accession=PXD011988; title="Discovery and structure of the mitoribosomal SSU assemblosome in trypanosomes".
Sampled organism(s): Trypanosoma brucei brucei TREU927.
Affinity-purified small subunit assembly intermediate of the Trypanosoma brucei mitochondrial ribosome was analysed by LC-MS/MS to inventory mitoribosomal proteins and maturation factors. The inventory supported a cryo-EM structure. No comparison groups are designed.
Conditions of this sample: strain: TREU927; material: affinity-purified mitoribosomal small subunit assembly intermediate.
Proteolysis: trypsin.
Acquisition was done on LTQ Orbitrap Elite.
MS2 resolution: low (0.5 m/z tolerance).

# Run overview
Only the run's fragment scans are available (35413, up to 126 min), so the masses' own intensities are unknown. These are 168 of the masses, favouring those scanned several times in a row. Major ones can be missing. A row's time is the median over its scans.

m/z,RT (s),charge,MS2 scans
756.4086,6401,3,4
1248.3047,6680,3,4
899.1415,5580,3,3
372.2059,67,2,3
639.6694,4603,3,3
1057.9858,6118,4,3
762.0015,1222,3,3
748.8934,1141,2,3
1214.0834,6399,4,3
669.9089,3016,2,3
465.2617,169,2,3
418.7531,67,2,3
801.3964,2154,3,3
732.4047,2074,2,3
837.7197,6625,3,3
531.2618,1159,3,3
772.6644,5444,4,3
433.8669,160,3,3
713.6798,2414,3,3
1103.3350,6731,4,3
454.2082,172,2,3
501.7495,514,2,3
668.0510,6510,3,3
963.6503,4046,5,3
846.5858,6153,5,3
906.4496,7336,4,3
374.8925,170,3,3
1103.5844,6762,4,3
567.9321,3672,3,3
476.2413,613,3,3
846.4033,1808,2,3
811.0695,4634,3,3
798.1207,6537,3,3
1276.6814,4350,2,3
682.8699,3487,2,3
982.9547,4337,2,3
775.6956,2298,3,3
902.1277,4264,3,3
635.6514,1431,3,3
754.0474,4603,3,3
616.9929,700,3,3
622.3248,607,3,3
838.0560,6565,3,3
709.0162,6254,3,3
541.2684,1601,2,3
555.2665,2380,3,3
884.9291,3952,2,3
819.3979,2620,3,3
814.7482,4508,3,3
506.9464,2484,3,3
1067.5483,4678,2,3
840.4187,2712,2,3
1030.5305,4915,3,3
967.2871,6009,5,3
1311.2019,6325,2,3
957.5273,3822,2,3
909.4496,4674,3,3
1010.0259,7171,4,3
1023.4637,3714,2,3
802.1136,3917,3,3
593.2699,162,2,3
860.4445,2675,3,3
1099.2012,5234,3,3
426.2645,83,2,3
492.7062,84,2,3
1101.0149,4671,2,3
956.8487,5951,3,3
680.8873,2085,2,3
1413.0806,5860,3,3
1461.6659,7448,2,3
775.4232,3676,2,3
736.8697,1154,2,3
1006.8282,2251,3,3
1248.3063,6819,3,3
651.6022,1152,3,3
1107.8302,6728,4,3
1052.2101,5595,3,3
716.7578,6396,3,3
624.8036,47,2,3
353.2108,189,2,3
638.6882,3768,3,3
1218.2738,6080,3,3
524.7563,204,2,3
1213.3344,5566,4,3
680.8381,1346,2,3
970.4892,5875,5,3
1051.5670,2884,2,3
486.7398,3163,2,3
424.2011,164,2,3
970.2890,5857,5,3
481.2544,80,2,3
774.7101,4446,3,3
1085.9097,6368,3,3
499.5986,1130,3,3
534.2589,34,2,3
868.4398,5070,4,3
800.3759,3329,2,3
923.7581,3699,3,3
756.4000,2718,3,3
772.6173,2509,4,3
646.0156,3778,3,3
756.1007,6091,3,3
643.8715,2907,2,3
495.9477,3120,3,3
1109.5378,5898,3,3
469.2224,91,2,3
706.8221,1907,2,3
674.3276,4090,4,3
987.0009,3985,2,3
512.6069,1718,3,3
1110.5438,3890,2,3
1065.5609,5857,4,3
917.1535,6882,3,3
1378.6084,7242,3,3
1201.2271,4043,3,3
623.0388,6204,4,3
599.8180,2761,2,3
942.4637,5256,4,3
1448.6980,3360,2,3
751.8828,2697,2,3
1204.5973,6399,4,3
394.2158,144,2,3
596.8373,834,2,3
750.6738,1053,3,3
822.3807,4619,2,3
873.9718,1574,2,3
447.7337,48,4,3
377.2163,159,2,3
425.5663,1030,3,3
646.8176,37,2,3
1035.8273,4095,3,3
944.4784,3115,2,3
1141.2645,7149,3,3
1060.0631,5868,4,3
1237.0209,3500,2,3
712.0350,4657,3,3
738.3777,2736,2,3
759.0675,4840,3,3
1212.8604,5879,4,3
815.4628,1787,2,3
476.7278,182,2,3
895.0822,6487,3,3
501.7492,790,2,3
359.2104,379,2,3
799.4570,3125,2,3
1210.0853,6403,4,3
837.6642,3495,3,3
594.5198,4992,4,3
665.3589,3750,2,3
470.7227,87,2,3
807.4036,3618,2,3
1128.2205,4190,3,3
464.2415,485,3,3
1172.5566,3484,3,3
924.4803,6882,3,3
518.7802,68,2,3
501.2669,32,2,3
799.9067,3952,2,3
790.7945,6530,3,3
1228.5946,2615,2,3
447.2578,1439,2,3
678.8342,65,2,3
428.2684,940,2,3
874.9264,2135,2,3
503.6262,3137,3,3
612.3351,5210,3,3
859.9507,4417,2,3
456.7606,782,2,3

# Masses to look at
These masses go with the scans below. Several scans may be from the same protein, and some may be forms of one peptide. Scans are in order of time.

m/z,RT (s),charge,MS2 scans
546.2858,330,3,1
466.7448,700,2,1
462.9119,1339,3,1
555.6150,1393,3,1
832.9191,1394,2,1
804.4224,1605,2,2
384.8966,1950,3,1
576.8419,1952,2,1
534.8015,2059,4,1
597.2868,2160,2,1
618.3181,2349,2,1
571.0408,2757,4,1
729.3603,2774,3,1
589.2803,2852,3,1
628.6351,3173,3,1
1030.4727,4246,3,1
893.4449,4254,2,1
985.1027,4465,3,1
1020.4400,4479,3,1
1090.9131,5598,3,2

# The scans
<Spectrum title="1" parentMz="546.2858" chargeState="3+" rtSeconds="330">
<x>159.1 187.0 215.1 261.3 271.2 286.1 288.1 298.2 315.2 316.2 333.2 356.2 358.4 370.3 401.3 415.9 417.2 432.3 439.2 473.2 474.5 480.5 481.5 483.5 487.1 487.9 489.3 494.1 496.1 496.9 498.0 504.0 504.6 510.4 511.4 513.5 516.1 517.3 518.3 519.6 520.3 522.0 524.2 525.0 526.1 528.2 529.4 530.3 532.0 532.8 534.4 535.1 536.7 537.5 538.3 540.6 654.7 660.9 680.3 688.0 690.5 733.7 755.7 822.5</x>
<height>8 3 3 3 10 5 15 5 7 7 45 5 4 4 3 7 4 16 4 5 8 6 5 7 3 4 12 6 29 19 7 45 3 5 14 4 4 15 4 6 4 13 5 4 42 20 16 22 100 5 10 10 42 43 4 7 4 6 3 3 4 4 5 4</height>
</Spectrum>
Proposed peptide: no peptide assigned

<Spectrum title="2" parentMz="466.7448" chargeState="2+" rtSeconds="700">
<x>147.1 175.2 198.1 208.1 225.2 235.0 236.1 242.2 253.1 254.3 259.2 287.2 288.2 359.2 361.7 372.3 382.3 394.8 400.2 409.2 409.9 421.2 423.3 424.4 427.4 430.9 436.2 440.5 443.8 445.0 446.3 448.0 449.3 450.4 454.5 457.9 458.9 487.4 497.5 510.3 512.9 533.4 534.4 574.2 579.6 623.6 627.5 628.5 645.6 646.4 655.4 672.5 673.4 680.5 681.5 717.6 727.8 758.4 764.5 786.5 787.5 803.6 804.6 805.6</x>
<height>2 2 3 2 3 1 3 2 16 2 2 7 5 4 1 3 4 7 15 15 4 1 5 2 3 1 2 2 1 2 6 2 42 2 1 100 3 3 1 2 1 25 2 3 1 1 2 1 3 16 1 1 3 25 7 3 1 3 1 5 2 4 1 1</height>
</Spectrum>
Proposed peptide: DHGISYLK (prob. 99%)
Protein: ATP synthase subunit epsilon, mitochondrial (Tb427.10.5050, P0DPG3)
Assignments:
| m/z | ion |
|---|---|
| 680.5 | y6 |
| 409.2 | y7^2 |
| 253.1 | b2 |
| 673.4 | b6 |
| 786.5 | b7 |
| 400.2 | y7-18^2 |
| 225.2 | a2 |
| 758.4 | a7 |
| 457.9 | precursor-18^2 |
| 681.5 | y6 M+1 |
| 787.5 | b7 M+1 |

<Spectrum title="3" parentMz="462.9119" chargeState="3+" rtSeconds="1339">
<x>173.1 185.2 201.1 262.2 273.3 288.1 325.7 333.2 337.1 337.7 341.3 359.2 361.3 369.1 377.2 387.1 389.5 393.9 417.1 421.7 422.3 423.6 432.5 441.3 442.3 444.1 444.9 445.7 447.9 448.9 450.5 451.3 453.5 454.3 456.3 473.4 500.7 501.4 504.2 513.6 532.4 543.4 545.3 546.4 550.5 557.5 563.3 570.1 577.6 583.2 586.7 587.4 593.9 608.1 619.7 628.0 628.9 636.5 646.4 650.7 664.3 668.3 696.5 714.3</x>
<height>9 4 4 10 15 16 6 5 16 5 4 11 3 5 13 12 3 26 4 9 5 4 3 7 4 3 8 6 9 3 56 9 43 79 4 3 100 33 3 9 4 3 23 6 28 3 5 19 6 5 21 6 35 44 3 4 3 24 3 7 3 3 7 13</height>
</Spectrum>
Proposed peptide: NVEDSQNRRIR (prob. 90%)
Protein: Uncharacterized protein (Tb08.10K10.490, Q57YV2)
Assignments:
| m/z | ion |
|---|---|
| 288.1 | y2 |
| 444.1 | y3 |
| 714.3 | y5 |
| 421.7 | y6^2 |
| 587.4 | y9^2 |
| 545.3 | b5 |
| 273.3 | b5^2 |
| 337.1 | b6^2 |
| 550.5 | b9^2 |
| 546.4 | b5 M+1 |

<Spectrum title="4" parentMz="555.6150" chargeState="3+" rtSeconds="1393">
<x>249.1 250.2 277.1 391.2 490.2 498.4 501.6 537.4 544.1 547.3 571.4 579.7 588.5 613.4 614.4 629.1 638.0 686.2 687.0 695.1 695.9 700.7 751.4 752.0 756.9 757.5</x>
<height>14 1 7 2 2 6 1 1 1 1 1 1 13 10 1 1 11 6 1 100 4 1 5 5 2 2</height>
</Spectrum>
Proposed peptide: YLNVC(cam)TETLHSTVK (prob. 90%)
Protein: ATP synthase subunit epsilon, mitochondrial (Tb427.10.5050, P0DPG3)
Assignments:
| m/z | ion |
|---|---|
| 588.5 | y10^2 |
| 638.0 | y11^2 |
| 695.1 | y12^2 |
| 277.1 | b2 |
| 391.2 | b3 |
| 249.1 | a2 |

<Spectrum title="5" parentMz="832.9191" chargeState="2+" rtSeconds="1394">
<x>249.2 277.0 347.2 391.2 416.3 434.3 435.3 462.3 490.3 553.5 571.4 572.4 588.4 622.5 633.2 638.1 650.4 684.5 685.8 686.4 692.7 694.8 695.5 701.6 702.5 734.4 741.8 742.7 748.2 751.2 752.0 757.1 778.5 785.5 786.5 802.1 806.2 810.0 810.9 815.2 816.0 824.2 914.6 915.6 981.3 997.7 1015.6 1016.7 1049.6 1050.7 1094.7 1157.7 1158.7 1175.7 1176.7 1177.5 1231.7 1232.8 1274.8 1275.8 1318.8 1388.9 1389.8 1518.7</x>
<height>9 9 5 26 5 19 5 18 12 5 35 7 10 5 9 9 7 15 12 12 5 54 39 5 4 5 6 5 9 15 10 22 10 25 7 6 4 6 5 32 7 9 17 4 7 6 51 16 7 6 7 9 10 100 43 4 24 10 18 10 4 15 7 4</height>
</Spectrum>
Same neutral mass as scan 4, at another charge and at about the same time. The peaks in common include scan 4's b3, y10^2, y11^2 and y12^2.
Proposed peptide: YLNVC(cam)TETLHSTVK (prob. 99%)
Protein: ATP synthase subunit epsilon, mitochondrial (Tb427.10.5050, P0DPG3)
Assignments:
| m/z | ion |
|---|---|
| 347.2 | y3 |
| 434.3 | y4 |
| 571.4 | y5 |
| 684.5 | y6 |
| 785.5 | y7 |
| 914.6 | y8 |
| 1015.6 | y9 |
| 1175.7 | y10 |
| 588.4 | y10^2 |
| 1274.8 | y11 |
| 638.1 | y11^2 |
| 1388.9 | y12 |
| 694.8 | y12^2 |
| 391.2 | b3 |
| 490.3 | b4 |
| 650.4 | b5 |
| 1094.7 | b9 |
| 1231.7 | b10 |
| 1318.8 | b11 |
| 1518.7 | b13 |
| 416.3 | y4-18 |
| 553.5 | y5-18 |
| 997.7 | y9-18 |
| 1157.7 | y10-18 |
| 633.2 | b5-17 |
| 734.4 | b6-17 |
| 249.2 | a2 |
| 462.3 | a4 |
| 622.5 | a5 |
| 824.2 | precursor-18^2 |
| 435.3 | y4 M+1 |
| 572.4 | y5 M+1 |
| 786.5 | y7 M+1 |
| 915.6 | y8 M+1 |
| 1016.7 | y9 M+1 |
| 1176.7 | y10 M+1 |
| 1232.8 | b10 M+1 |
| 1275.8 | y11 M+1 |
| 1389.8 | y12 M+1 |

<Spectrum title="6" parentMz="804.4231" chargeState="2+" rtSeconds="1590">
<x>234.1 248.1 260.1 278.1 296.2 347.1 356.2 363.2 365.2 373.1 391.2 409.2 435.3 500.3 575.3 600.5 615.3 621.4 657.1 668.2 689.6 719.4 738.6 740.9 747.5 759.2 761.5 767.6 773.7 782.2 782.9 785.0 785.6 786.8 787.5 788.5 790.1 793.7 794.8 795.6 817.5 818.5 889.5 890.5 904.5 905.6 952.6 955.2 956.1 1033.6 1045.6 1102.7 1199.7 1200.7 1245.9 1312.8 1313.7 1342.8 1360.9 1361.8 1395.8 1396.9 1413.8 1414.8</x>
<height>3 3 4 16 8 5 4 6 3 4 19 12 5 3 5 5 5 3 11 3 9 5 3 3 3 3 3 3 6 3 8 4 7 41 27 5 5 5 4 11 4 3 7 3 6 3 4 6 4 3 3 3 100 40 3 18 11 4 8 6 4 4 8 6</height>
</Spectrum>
Proposed peptide: not identified

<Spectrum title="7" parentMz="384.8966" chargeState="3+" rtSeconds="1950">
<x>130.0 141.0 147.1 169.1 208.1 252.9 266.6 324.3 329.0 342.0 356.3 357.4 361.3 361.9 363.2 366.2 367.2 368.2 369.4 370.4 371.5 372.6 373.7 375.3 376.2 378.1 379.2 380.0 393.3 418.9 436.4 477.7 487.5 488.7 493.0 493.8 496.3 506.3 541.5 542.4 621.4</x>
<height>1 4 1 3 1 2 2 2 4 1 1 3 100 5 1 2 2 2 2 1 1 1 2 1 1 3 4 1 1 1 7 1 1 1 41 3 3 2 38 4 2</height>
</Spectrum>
Proposed peptide: APILHDIFVK (prob. 99%)
Protein: Cytochrome C oxidase subunit VI, putative (Tb10.100.0160, Q38CL0)
Assignments:
| m/z | ion |
|---|---|
| 621.4 | y5 |
| 436.4 | y7^2 |
| 493.0 | y8^2 |
| 329.0 | y8^3 |
| 541.5 | y9^2 |
| 361.3 | y9^3 |
| 169.1 | b2 |
| 141.0 | a2 |

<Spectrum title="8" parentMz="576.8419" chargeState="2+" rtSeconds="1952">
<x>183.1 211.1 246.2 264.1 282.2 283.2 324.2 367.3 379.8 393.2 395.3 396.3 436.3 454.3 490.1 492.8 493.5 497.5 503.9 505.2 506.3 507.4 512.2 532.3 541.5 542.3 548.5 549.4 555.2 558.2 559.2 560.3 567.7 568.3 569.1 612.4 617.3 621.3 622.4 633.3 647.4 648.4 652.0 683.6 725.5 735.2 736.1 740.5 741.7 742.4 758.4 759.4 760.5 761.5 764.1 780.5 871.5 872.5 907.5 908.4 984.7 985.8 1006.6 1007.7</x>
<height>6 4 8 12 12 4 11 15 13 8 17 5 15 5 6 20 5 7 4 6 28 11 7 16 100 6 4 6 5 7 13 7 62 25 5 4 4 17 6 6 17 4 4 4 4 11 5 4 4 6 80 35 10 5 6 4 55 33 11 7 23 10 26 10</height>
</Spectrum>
Same neutral mass as scan 7, at another charge and at about the same time. Shared peaks include that scan's y5, y7^2, y8^2 and y9^2.
Proposed peptide: APILHDIFVK (prob. 99%)
Protein: Cytochrome C oxidase subunit VI, putative (Tb10.100.0160, Q38CL0)
Assignments:
| m/z | ion |
|---|---|
| 246.2 | y2 |
| 393.2 | y3 |
| 506.3 | y4 |
| 621.3 | y5 |
| 758.4 | y6 |
| 379.8 | y6^2 |
| 871.5 | y7 |
| 436.3 | y7^2 |
| 984.7 | y8 |
| 492.8 | y8^2 |
| 541.5 | y9^2 |
| 282.2 | b3 |
| 395.3 | b4 |
| 532.3 | b5 |
| 647.4 | b6 |
| 324.2 | b6^2 |
| 760.5 | b7 |
| 907.5 | b8 |
| 1006.6 | b9 |
| 740.5 | y6-18 |
| 264.1 | b3-18 |
| 742.4 | b7-18 |
| 367.3 | a4 |
| 567.7 | precursor-18^2 |
| 396.3 | b4 M+1 |
| 507.4 | y4 M+1 |
| 622.4 | y5 M+1 |
| 648.4 | b6 M+1 |
| 759.4 | y6 M+1 |
| 761.5 | b7 M+1 |
| 872.5 | y7 M+1 |
| 908.4 | b8 M+1 |
| 985.8 | y8 M+1 |
| 1007.7 | b9 M+1 |

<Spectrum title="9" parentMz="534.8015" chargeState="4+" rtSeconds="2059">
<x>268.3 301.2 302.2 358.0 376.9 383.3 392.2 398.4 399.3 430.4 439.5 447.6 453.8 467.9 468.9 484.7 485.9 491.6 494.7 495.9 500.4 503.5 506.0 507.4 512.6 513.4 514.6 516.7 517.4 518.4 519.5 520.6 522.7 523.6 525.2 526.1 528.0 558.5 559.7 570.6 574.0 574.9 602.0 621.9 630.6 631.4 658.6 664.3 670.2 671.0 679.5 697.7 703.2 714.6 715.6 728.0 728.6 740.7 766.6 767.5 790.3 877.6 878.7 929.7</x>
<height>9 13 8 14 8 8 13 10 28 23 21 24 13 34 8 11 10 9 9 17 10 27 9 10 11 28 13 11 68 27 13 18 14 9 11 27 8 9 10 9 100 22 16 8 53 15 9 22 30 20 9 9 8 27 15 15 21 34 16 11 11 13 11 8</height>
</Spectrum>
Proposed peptide: RALGHFDHVLLYGVKPWK (prob. 99%)
Protein: Cytochrome C oxidase subunit VI, putative (Tb10.100.0160, Q38CL0)
Assignments:
| m/z | ion |
|---|---|
| 558.5 | y4 |
| 714.6 | y6 |
| 877.6 | y7 |
| 602.0 | y10^2 |
| 670.2 | y11^2 |
| 728.0 | y12^2 |
| 398.4 | b4 |
| 268.3 | b5^2 |
| 399.3 | b7^2 |
| 467.9 | b8^2 |
| 517.4 | b9^2 |
| 574.0 | b10^2 |
| 630.6 | b11^2 |
| 740.7 | b13^2 |
| 664.3 | b6-18 or b17^3 |
| 715.6 | y6 M+1 |

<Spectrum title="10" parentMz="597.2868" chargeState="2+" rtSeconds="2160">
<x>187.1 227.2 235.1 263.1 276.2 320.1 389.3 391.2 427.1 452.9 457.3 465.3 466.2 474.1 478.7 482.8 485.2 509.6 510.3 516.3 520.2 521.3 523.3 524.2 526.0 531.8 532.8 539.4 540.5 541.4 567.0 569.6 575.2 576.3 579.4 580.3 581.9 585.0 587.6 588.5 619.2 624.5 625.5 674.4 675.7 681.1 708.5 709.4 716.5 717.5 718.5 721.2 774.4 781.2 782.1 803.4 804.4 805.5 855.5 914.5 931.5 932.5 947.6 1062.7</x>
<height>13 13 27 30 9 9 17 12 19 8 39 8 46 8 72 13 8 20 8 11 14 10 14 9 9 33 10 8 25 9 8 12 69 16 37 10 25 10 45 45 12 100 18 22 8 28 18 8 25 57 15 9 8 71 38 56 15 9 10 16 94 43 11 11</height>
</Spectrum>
Proposed peptide: MMQEVWLEK (prob. 99%)
Protein: Cytochrome C oxidase subunit VI, putative (Tb10.100.0160, Q38CL0)
Assignments:
| m/z | ion |
|---|---|
| 276.2 | y2 |
| 389.3 | y3 |
| 575.2 | y4 |
| 674.4 | y5 |
| 803.4 | y6 |
| 931.5 | y7 |
| 466.2 | y7^2 |
| 531.8 | y8^2 |
| 263.1 | b2 |
| 391.2 | b3 |
| 520.2 | b4 |
| 619.2 | b5 |
| 235.1 | a2 |
| 576.3 | y4 M+1 |
| 804.4 | y6 M+1 |
| 932.5 | y7 M+1 |

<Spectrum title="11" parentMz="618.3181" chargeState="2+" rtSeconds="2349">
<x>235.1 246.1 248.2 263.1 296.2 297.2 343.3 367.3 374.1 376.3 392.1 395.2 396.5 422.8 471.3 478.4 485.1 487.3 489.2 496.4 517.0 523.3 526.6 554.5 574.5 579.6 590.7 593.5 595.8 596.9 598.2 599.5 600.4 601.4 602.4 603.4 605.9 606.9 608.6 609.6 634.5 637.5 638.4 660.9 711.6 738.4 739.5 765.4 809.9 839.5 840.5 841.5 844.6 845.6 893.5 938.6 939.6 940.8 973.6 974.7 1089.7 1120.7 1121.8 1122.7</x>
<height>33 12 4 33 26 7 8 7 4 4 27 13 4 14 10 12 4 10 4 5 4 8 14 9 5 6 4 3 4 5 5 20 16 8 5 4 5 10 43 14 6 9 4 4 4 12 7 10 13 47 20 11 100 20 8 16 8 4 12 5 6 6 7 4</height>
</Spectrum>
Proposed peptide: DFEPLYQPVK (prob. 99%)
Protein: Cytochrome C oxidase subunit VI, putative (Tb10.100.0160, Q38CL0)
Assignments:
| m/z | ion |
|---|---|
| 246.1 | y2 |
| 343.3 | y3 |
| 471.3 | y4 |
| 634.5 | y5 |
| 844.6 | y7 |
| 422.8 | y7^2 |
| 973.6 | y8 |
| 487.3 | y8^2 |
| 1120.7 | y9 |
| 263.1 | b2 |
| 392.1 | b3 |
| 489.2 | b4 |
| 765.4 | b6 |
| 893.5 | b7 |
| 1089.7 | b9 |
| 478.4 | y8-18^2 |
| 374.1 | b3-18 |
| 235.1 | a2 |
| 845.6 | y7 M+1 |
| 974.7 | y8 M+1 |

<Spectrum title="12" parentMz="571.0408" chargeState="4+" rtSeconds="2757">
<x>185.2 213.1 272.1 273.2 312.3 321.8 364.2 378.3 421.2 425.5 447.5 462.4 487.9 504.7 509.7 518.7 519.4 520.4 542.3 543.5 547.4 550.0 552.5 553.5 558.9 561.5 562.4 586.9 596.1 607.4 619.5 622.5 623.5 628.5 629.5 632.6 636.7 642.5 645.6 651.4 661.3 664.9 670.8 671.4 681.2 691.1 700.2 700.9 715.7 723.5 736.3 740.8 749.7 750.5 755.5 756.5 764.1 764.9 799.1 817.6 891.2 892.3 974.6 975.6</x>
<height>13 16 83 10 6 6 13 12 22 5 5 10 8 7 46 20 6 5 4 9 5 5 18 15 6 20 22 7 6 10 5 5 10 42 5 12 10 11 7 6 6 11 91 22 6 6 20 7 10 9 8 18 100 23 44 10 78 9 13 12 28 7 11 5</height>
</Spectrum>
Proposed peptide: IQREDLPALPHFTDFNDPR (prob. 98%)
Protein: Cytochrome C oxidase subunit VI, putative (Tb10.100.0160, Q38CL0)
Assignments:
| m/z | ion |
|---|---|
| 272.1 | y2 |
| 623.5 | y10^2 |
| 715.7 | y12^2 |
| 764.1 | y13^2 |
| 628.5 | y16^3 |
| 723.5 | y18^3 |
| 642.5 | b5 |
| 321.8 | b5^2 |
| 755.5 | b6 |
| 378.3 | b6^2 |
| 462.4 | b8^2 |
| 518.7 | b9^2 |
| 817.6 | b14^2 |
| 891.2 | b15^2 |
| 632.6 | b16^3 |
| 509.7 | y13^3 or b9-18^2 |
| 670.8 | b17^3 or y11-18^2 |
| 756.5 | b6 M+1 |

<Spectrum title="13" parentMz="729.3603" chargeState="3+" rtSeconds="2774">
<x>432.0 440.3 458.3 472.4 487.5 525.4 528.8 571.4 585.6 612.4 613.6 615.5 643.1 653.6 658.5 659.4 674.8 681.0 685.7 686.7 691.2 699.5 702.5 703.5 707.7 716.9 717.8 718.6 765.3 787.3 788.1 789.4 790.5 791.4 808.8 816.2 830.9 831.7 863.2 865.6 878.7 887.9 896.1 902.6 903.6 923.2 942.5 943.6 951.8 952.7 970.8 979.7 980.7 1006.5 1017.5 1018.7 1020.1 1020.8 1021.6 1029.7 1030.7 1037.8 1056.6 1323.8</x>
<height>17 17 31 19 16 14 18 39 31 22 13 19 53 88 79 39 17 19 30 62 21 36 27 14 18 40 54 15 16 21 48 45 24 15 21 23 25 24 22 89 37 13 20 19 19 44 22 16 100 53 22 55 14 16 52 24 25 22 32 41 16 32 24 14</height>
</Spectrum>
Proposed peptide: no confident match

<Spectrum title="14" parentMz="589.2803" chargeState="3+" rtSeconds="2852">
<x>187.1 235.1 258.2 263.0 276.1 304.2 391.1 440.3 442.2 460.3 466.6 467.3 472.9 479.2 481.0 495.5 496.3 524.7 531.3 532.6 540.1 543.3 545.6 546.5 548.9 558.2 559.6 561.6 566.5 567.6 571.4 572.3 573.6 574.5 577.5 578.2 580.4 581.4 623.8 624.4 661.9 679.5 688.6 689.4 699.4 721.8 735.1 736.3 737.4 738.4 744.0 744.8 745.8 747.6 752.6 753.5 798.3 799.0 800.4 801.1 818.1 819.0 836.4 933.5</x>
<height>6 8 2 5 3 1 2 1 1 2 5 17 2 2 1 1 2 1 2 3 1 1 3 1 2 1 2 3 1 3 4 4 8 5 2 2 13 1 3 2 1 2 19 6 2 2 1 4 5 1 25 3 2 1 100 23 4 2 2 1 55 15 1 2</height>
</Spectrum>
Compared with scan 10, the neutral mass is about 572.26 Da heavier. The peaks in common include scan 10's b2 and y2. Moved by the same mass, divided by the ion's charge: that scan's y7^2 to 752.6 (y11^2 here), y8^2 to 818.1 (y12^2 here).
Proposed peptide: MMQEVWLEKWEEK (prob. 90%)
Protein: Cytochrome C oxidase subunit VI, putative (Tb10.100.0160, Q38CL0)
Assignments:
| m/z | ion |
|---|---|
| 276.1 | y2 |
| 623.8 | y9^2 |
| 688.6 | y10^2 |
| 752.6 | y11^2 |
| 818.1 | y12^2 |
| 263.0 | b2 |
| 235.1 | a2 |

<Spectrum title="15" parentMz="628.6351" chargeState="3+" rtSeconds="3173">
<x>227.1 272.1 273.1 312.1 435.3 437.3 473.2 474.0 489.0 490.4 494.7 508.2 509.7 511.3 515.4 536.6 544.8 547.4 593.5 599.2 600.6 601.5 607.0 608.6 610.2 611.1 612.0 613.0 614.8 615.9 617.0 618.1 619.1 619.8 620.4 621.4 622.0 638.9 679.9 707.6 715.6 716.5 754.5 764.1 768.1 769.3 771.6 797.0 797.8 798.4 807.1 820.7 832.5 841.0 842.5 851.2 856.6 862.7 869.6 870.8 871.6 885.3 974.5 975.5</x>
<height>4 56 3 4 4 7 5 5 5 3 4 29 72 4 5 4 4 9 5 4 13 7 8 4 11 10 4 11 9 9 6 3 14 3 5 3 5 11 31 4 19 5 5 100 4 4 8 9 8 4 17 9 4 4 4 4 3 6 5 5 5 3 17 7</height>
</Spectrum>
Compared with scan 12, the neutral mass is about 397.25 Da lighter. Recurring here: scan 12's y2, y12^2 and y13^2. Moved by the same mass, divided by the ion's charge: that scan's b14^2 to 619.1 (b11^2 here).
Proposed peptide: EDLPALPHFTDFNDPR (prob. 99%)
Protein: Cytochrome C oxidase subunit VI, putative (Tb10.100.0160, Q38CL0)
Assignments:
| m/z | ion |
|---|---|
| 272.1 | y2 |
| 679.9 | y11^2 |
| 715.6 | y12^2 |
| 764.1 | y13^2 |
| 509.7 | y13^3 |
| 820.7 | y14^2 |
| 547.4 | y14^3 |
| 619.1 | b11^2 |
| 807.1 | b14^2 |
| 227.1 | b2-18 |
| 508.2 | b5-18 |
| 614.8 | y10-17^2 or y10-18^2 |

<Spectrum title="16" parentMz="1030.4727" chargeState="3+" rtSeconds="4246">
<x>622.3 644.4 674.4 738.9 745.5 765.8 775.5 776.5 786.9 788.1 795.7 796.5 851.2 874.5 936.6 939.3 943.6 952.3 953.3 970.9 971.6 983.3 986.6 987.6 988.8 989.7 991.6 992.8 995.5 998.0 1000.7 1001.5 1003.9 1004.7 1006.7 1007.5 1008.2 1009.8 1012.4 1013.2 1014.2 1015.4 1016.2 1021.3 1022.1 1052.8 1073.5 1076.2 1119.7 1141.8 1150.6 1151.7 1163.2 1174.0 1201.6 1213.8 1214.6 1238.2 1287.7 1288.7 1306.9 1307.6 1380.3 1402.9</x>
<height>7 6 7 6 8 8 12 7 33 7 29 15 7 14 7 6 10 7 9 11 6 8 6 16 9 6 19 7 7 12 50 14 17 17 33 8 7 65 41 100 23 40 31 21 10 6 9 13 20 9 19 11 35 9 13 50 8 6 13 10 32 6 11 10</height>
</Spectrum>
Proposed peptide: none found

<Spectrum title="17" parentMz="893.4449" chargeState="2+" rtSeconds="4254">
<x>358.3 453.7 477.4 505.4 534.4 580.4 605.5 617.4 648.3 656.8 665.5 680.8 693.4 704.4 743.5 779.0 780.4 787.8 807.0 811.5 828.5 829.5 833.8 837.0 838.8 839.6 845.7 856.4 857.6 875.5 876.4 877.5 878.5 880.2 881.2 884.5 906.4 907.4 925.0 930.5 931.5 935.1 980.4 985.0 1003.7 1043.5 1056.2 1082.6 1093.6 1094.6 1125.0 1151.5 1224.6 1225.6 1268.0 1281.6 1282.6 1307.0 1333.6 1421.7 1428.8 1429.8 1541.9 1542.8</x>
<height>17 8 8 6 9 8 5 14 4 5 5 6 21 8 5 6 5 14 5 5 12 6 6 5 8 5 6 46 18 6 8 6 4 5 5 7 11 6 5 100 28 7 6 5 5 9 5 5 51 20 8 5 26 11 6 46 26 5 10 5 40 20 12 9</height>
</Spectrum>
Proposed peptide: unassigned

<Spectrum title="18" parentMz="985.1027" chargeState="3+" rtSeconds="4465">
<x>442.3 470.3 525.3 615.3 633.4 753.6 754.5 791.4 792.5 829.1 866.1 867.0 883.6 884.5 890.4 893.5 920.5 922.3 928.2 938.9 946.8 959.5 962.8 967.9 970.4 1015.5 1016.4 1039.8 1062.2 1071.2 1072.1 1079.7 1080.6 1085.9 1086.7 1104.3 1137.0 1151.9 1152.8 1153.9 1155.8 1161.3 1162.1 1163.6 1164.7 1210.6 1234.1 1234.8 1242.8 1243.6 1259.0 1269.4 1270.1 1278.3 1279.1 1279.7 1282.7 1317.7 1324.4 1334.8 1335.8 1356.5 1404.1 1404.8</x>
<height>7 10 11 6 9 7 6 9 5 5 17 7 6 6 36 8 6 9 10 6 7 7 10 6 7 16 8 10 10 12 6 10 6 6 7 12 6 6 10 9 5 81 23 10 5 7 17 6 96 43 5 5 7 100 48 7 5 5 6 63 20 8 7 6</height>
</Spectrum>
Proposed peptide: N(deam)GILAYYQWLHC(cam)VGNWGEEHSMC(cam)K (prob. 90%)
Protein: Cytochrome C oxidase subunit VI, putative (Tb10.100.0160, Q38CL0)
Assignments:
| m/z | ion |
|---|---|
| 525.3 | y4 |
| 791.4 | y6 |
| 920.5 | y7 |
| 1163.6 | y9 |
| 866.1 | y14^2 |
| 1015.5 | y16^2 |
| 1079.7 | y17^2 |
| 1161.3 | y18^2 |
| 1242.8 | y19^2 |
| 1278.3 | y20^2 |
| 890.4 | y21^3 |
| 928.2 | y22^3 |
| 470.3 | b5 |
| 633.4 | b6 |
| 1324.4 | b22^2 |
| 1404.1 | b23^2 |
| 959.5 | y8-18 |
| 1334.8 | y21^2 or y11 |
| 792.5 | y6 M+1 |
| 1164.7 | y9 M+1 |

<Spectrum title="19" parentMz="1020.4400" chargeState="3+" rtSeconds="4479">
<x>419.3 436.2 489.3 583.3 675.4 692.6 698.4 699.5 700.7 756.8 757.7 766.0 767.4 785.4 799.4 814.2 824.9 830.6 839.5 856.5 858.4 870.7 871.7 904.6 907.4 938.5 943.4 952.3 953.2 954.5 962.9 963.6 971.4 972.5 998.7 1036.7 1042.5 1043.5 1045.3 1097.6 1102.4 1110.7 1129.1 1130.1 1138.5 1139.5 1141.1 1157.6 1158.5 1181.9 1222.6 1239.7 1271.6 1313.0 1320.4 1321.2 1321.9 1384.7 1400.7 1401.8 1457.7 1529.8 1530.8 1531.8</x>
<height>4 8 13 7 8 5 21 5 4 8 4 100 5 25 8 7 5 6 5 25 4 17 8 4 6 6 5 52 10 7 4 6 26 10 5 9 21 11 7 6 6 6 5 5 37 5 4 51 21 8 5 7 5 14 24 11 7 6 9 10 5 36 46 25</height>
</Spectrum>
Proposed peptide: GAYEFWLDRDFEPLYDADASDFC(cam)EK (prob. 99%)
Protein: Cytochrome C oxidase subunit VI, putative (Tb10.100.0160, Q38CL0)
Assignments:
| m/z | ion |
|---|---|
| 436.2 | y3 |
| 583.3 | y4 |
| 698.4 | y5 |
| 785.4 | y6 |
| 856.5 | y7 |
| 971.4 | y8 |
| 1042.5 | y9 |
| 1157.6 | y10 |
| 1530.8 | y13 |
| 766.0 | y13^2 |
| 830.6 | y14^2 |
| 1320.4 | y21^2 |
| 1384.7 | y22^2 |
| 1400.7 | b11 |
| 1529.8 | b12 |
| 870.7 | b14^2 |
| 952.3 | b15^2 |
| 1045.3 | b17^2 |
| 1181.9 | b20^2 |
| 1313.0 | b22^2 |
| 419.3 | y3-17 |
| 767.4 | y6-18 |
| 1129.1 | b19-18^2 |
| 1110.7 | a9 |
| 699.5 | y5 M+1 |
| 972.5 | y8 M+1 |
| 1043.5 | y9 M+1 |
| 1158.5 | y10 M+1 |
| 1401.8 | b11 M+1 |
| 1531.8 | y13 M+1 |

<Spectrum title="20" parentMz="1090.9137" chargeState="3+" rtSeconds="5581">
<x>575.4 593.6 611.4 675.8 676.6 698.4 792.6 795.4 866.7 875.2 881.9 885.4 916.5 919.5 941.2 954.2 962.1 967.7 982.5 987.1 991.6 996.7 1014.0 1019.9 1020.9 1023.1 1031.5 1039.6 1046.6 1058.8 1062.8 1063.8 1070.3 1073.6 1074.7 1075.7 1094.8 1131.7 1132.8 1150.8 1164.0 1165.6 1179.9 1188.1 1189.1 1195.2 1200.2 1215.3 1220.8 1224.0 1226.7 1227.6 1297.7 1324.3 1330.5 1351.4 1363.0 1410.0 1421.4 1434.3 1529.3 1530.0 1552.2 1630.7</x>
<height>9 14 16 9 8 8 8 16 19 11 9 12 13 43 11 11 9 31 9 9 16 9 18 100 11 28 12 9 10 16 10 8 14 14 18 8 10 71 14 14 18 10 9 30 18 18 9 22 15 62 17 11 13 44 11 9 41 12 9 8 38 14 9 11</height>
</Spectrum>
Proposed peptide: TIPVTLSLALAEQWADATYPGHQFLSTALR (prob. 90%)
Protein: Uncharacterized protein (Tb10.6k15.1300, Q38A62)
Assignments:
| m/z | ion |
|---|---|
| 1226.7 | y11 |
| 967.7 | y17^2 |
| 1031.5 | y18^2 |
| 1131.7 | y20^2 |
| 1188.1 | y21^2 |
| 792.6 | y21^3 |
| 1224.0 | y22^2 |
| 1529.3 | y28^2 |
| 1019.9 | y28^3 |
| 1363.0 | b25^2 |
| 991.6 | b10-18 |
| 1062.8 | b11-18 or b20-18^2 |
| 1227.6 | y11 M+1 |

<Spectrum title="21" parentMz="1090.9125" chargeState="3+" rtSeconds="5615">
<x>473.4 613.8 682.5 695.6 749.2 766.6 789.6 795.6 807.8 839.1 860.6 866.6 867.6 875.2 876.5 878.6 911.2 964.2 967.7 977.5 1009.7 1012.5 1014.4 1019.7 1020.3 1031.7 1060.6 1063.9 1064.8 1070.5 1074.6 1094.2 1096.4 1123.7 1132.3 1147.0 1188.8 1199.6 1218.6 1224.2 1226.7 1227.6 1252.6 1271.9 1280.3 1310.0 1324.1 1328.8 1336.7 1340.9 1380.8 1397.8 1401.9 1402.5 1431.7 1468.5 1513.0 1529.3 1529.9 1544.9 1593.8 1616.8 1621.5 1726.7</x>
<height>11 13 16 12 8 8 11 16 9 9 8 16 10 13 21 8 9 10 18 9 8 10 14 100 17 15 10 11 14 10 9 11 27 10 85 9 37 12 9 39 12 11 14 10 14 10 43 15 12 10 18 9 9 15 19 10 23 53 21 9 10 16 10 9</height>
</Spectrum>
The same precursor as scan 20. Shared peaks include scan 20's y11, y17^2, y18^2, y28^2 and y28^3.
Proposed peptide: TIPVTLSLALAEQWADATYPGHQFLSTALR (prob. 90%)
Protein: Uncharacterized protein (Tb10.6k15.1300, Q38A62)
Assignments:
| m/z | ion |
|---|---|
| 1226.7 | y11 |
| 613.8 | y11^2 |
| 695.6 | y12^2 |
| 839.1 | y15^2 |
| 967.7 | y17^2 |
| 1031.7 | y18^2 |
| 1096.4 | y19^2 |
| 1280.3 | y23^2 |
| 1324.1 | y24^2 |
| 1529.3 | y28^2 |
| 1019.7 | y28^3 |
| 1009.7 | b10 |
| 878.6 | b9-18 |
| 1227.6 | y11 M+1 |

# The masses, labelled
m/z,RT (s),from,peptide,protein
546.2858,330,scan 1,unlabelled,-
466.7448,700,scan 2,DHGISYLK,Tb427.10.5050
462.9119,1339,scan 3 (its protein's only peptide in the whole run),NVEDSQNRRIR,Tb08.10K10.490 (rests on one peptide)
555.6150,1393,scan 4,YLNVC(cam)TETLHSTVK,Tb427.10.5050
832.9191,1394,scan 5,YLNVC(cam)TETLHSTVK,Tb427.10.5050
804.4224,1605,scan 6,unlabelled,-
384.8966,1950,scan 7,APILHDIFVK,"Cytochrome C oxidase subunit VI, putative (Q38CL0)"
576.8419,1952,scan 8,APILHDIFVK,"Cytochrome C oxidase subunit VI, putative (Q38CL0)"
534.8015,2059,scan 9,RALGHFDHVLLYGVKPWK,"Cytochrome C oxidase subunit VI, putative (Q38CL0)"
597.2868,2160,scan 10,MMQEVWLEK,"Cytochrome C oxidase subunit VI, putative (Q38CL0)"
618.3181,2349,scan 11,DFEPLYQPVK,"Cytochrome C oxidase subunit VI, putative (Q38CL0)"
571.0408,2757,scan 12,IQREDLPALPHFTDFNDPR,"Cytochrome C oxidase subunit VI, putative (Q38CL0)"
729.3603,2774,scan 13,unlabelled,-
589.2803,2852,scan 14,MMQEVWLEKWEEK,"Cytochrome C oxidase subunit VI, putative (Q38CL0)"
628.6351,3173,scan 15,EDLPALPHFTDFNDPR,"Cytochrome C oxidase subunit VI, putative (Q38CL0)"
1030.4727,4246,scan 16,unlabelled,-
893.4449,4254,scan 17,unlabelled,-
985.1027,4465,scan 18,N(deam)GILAYYQWLHC(cam)VGNWGEEHSMC(cam)K,"Cytochrome C oxidase subunit VI, putative (Q38CL0)"
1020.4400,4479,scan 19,GAYEFWLDRDFEPLYDADASDFC(cam)EK,"Cytochrome C oxidase subunit VI, putative (Q38CL0)"
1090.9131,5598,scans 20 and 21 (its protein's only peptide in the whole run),TIPVTLSLALAEQWADATYPGHQFLSTALR,Uncharacterized protein (Q38A62) (rests on one peptide)

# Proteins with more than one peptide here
- Scans 2, 4 and 5: 2 peptides of ATP synthase subunit epsilon, mitochondrial (Tb427.10.5050, P0DPG3). These scans cover residues 15-36 of its 75 residues.
- Scans 7, 8, 9, 10, 11, 12, 14, 15, 18 and 19: 9 peptides of Cytochrome C oxidase subunit VI, putative (Tb10.100.0160, Q38CL0). These scans cover residues 11-29, 39-62, 71-111 and 116-150 of its 158 residues.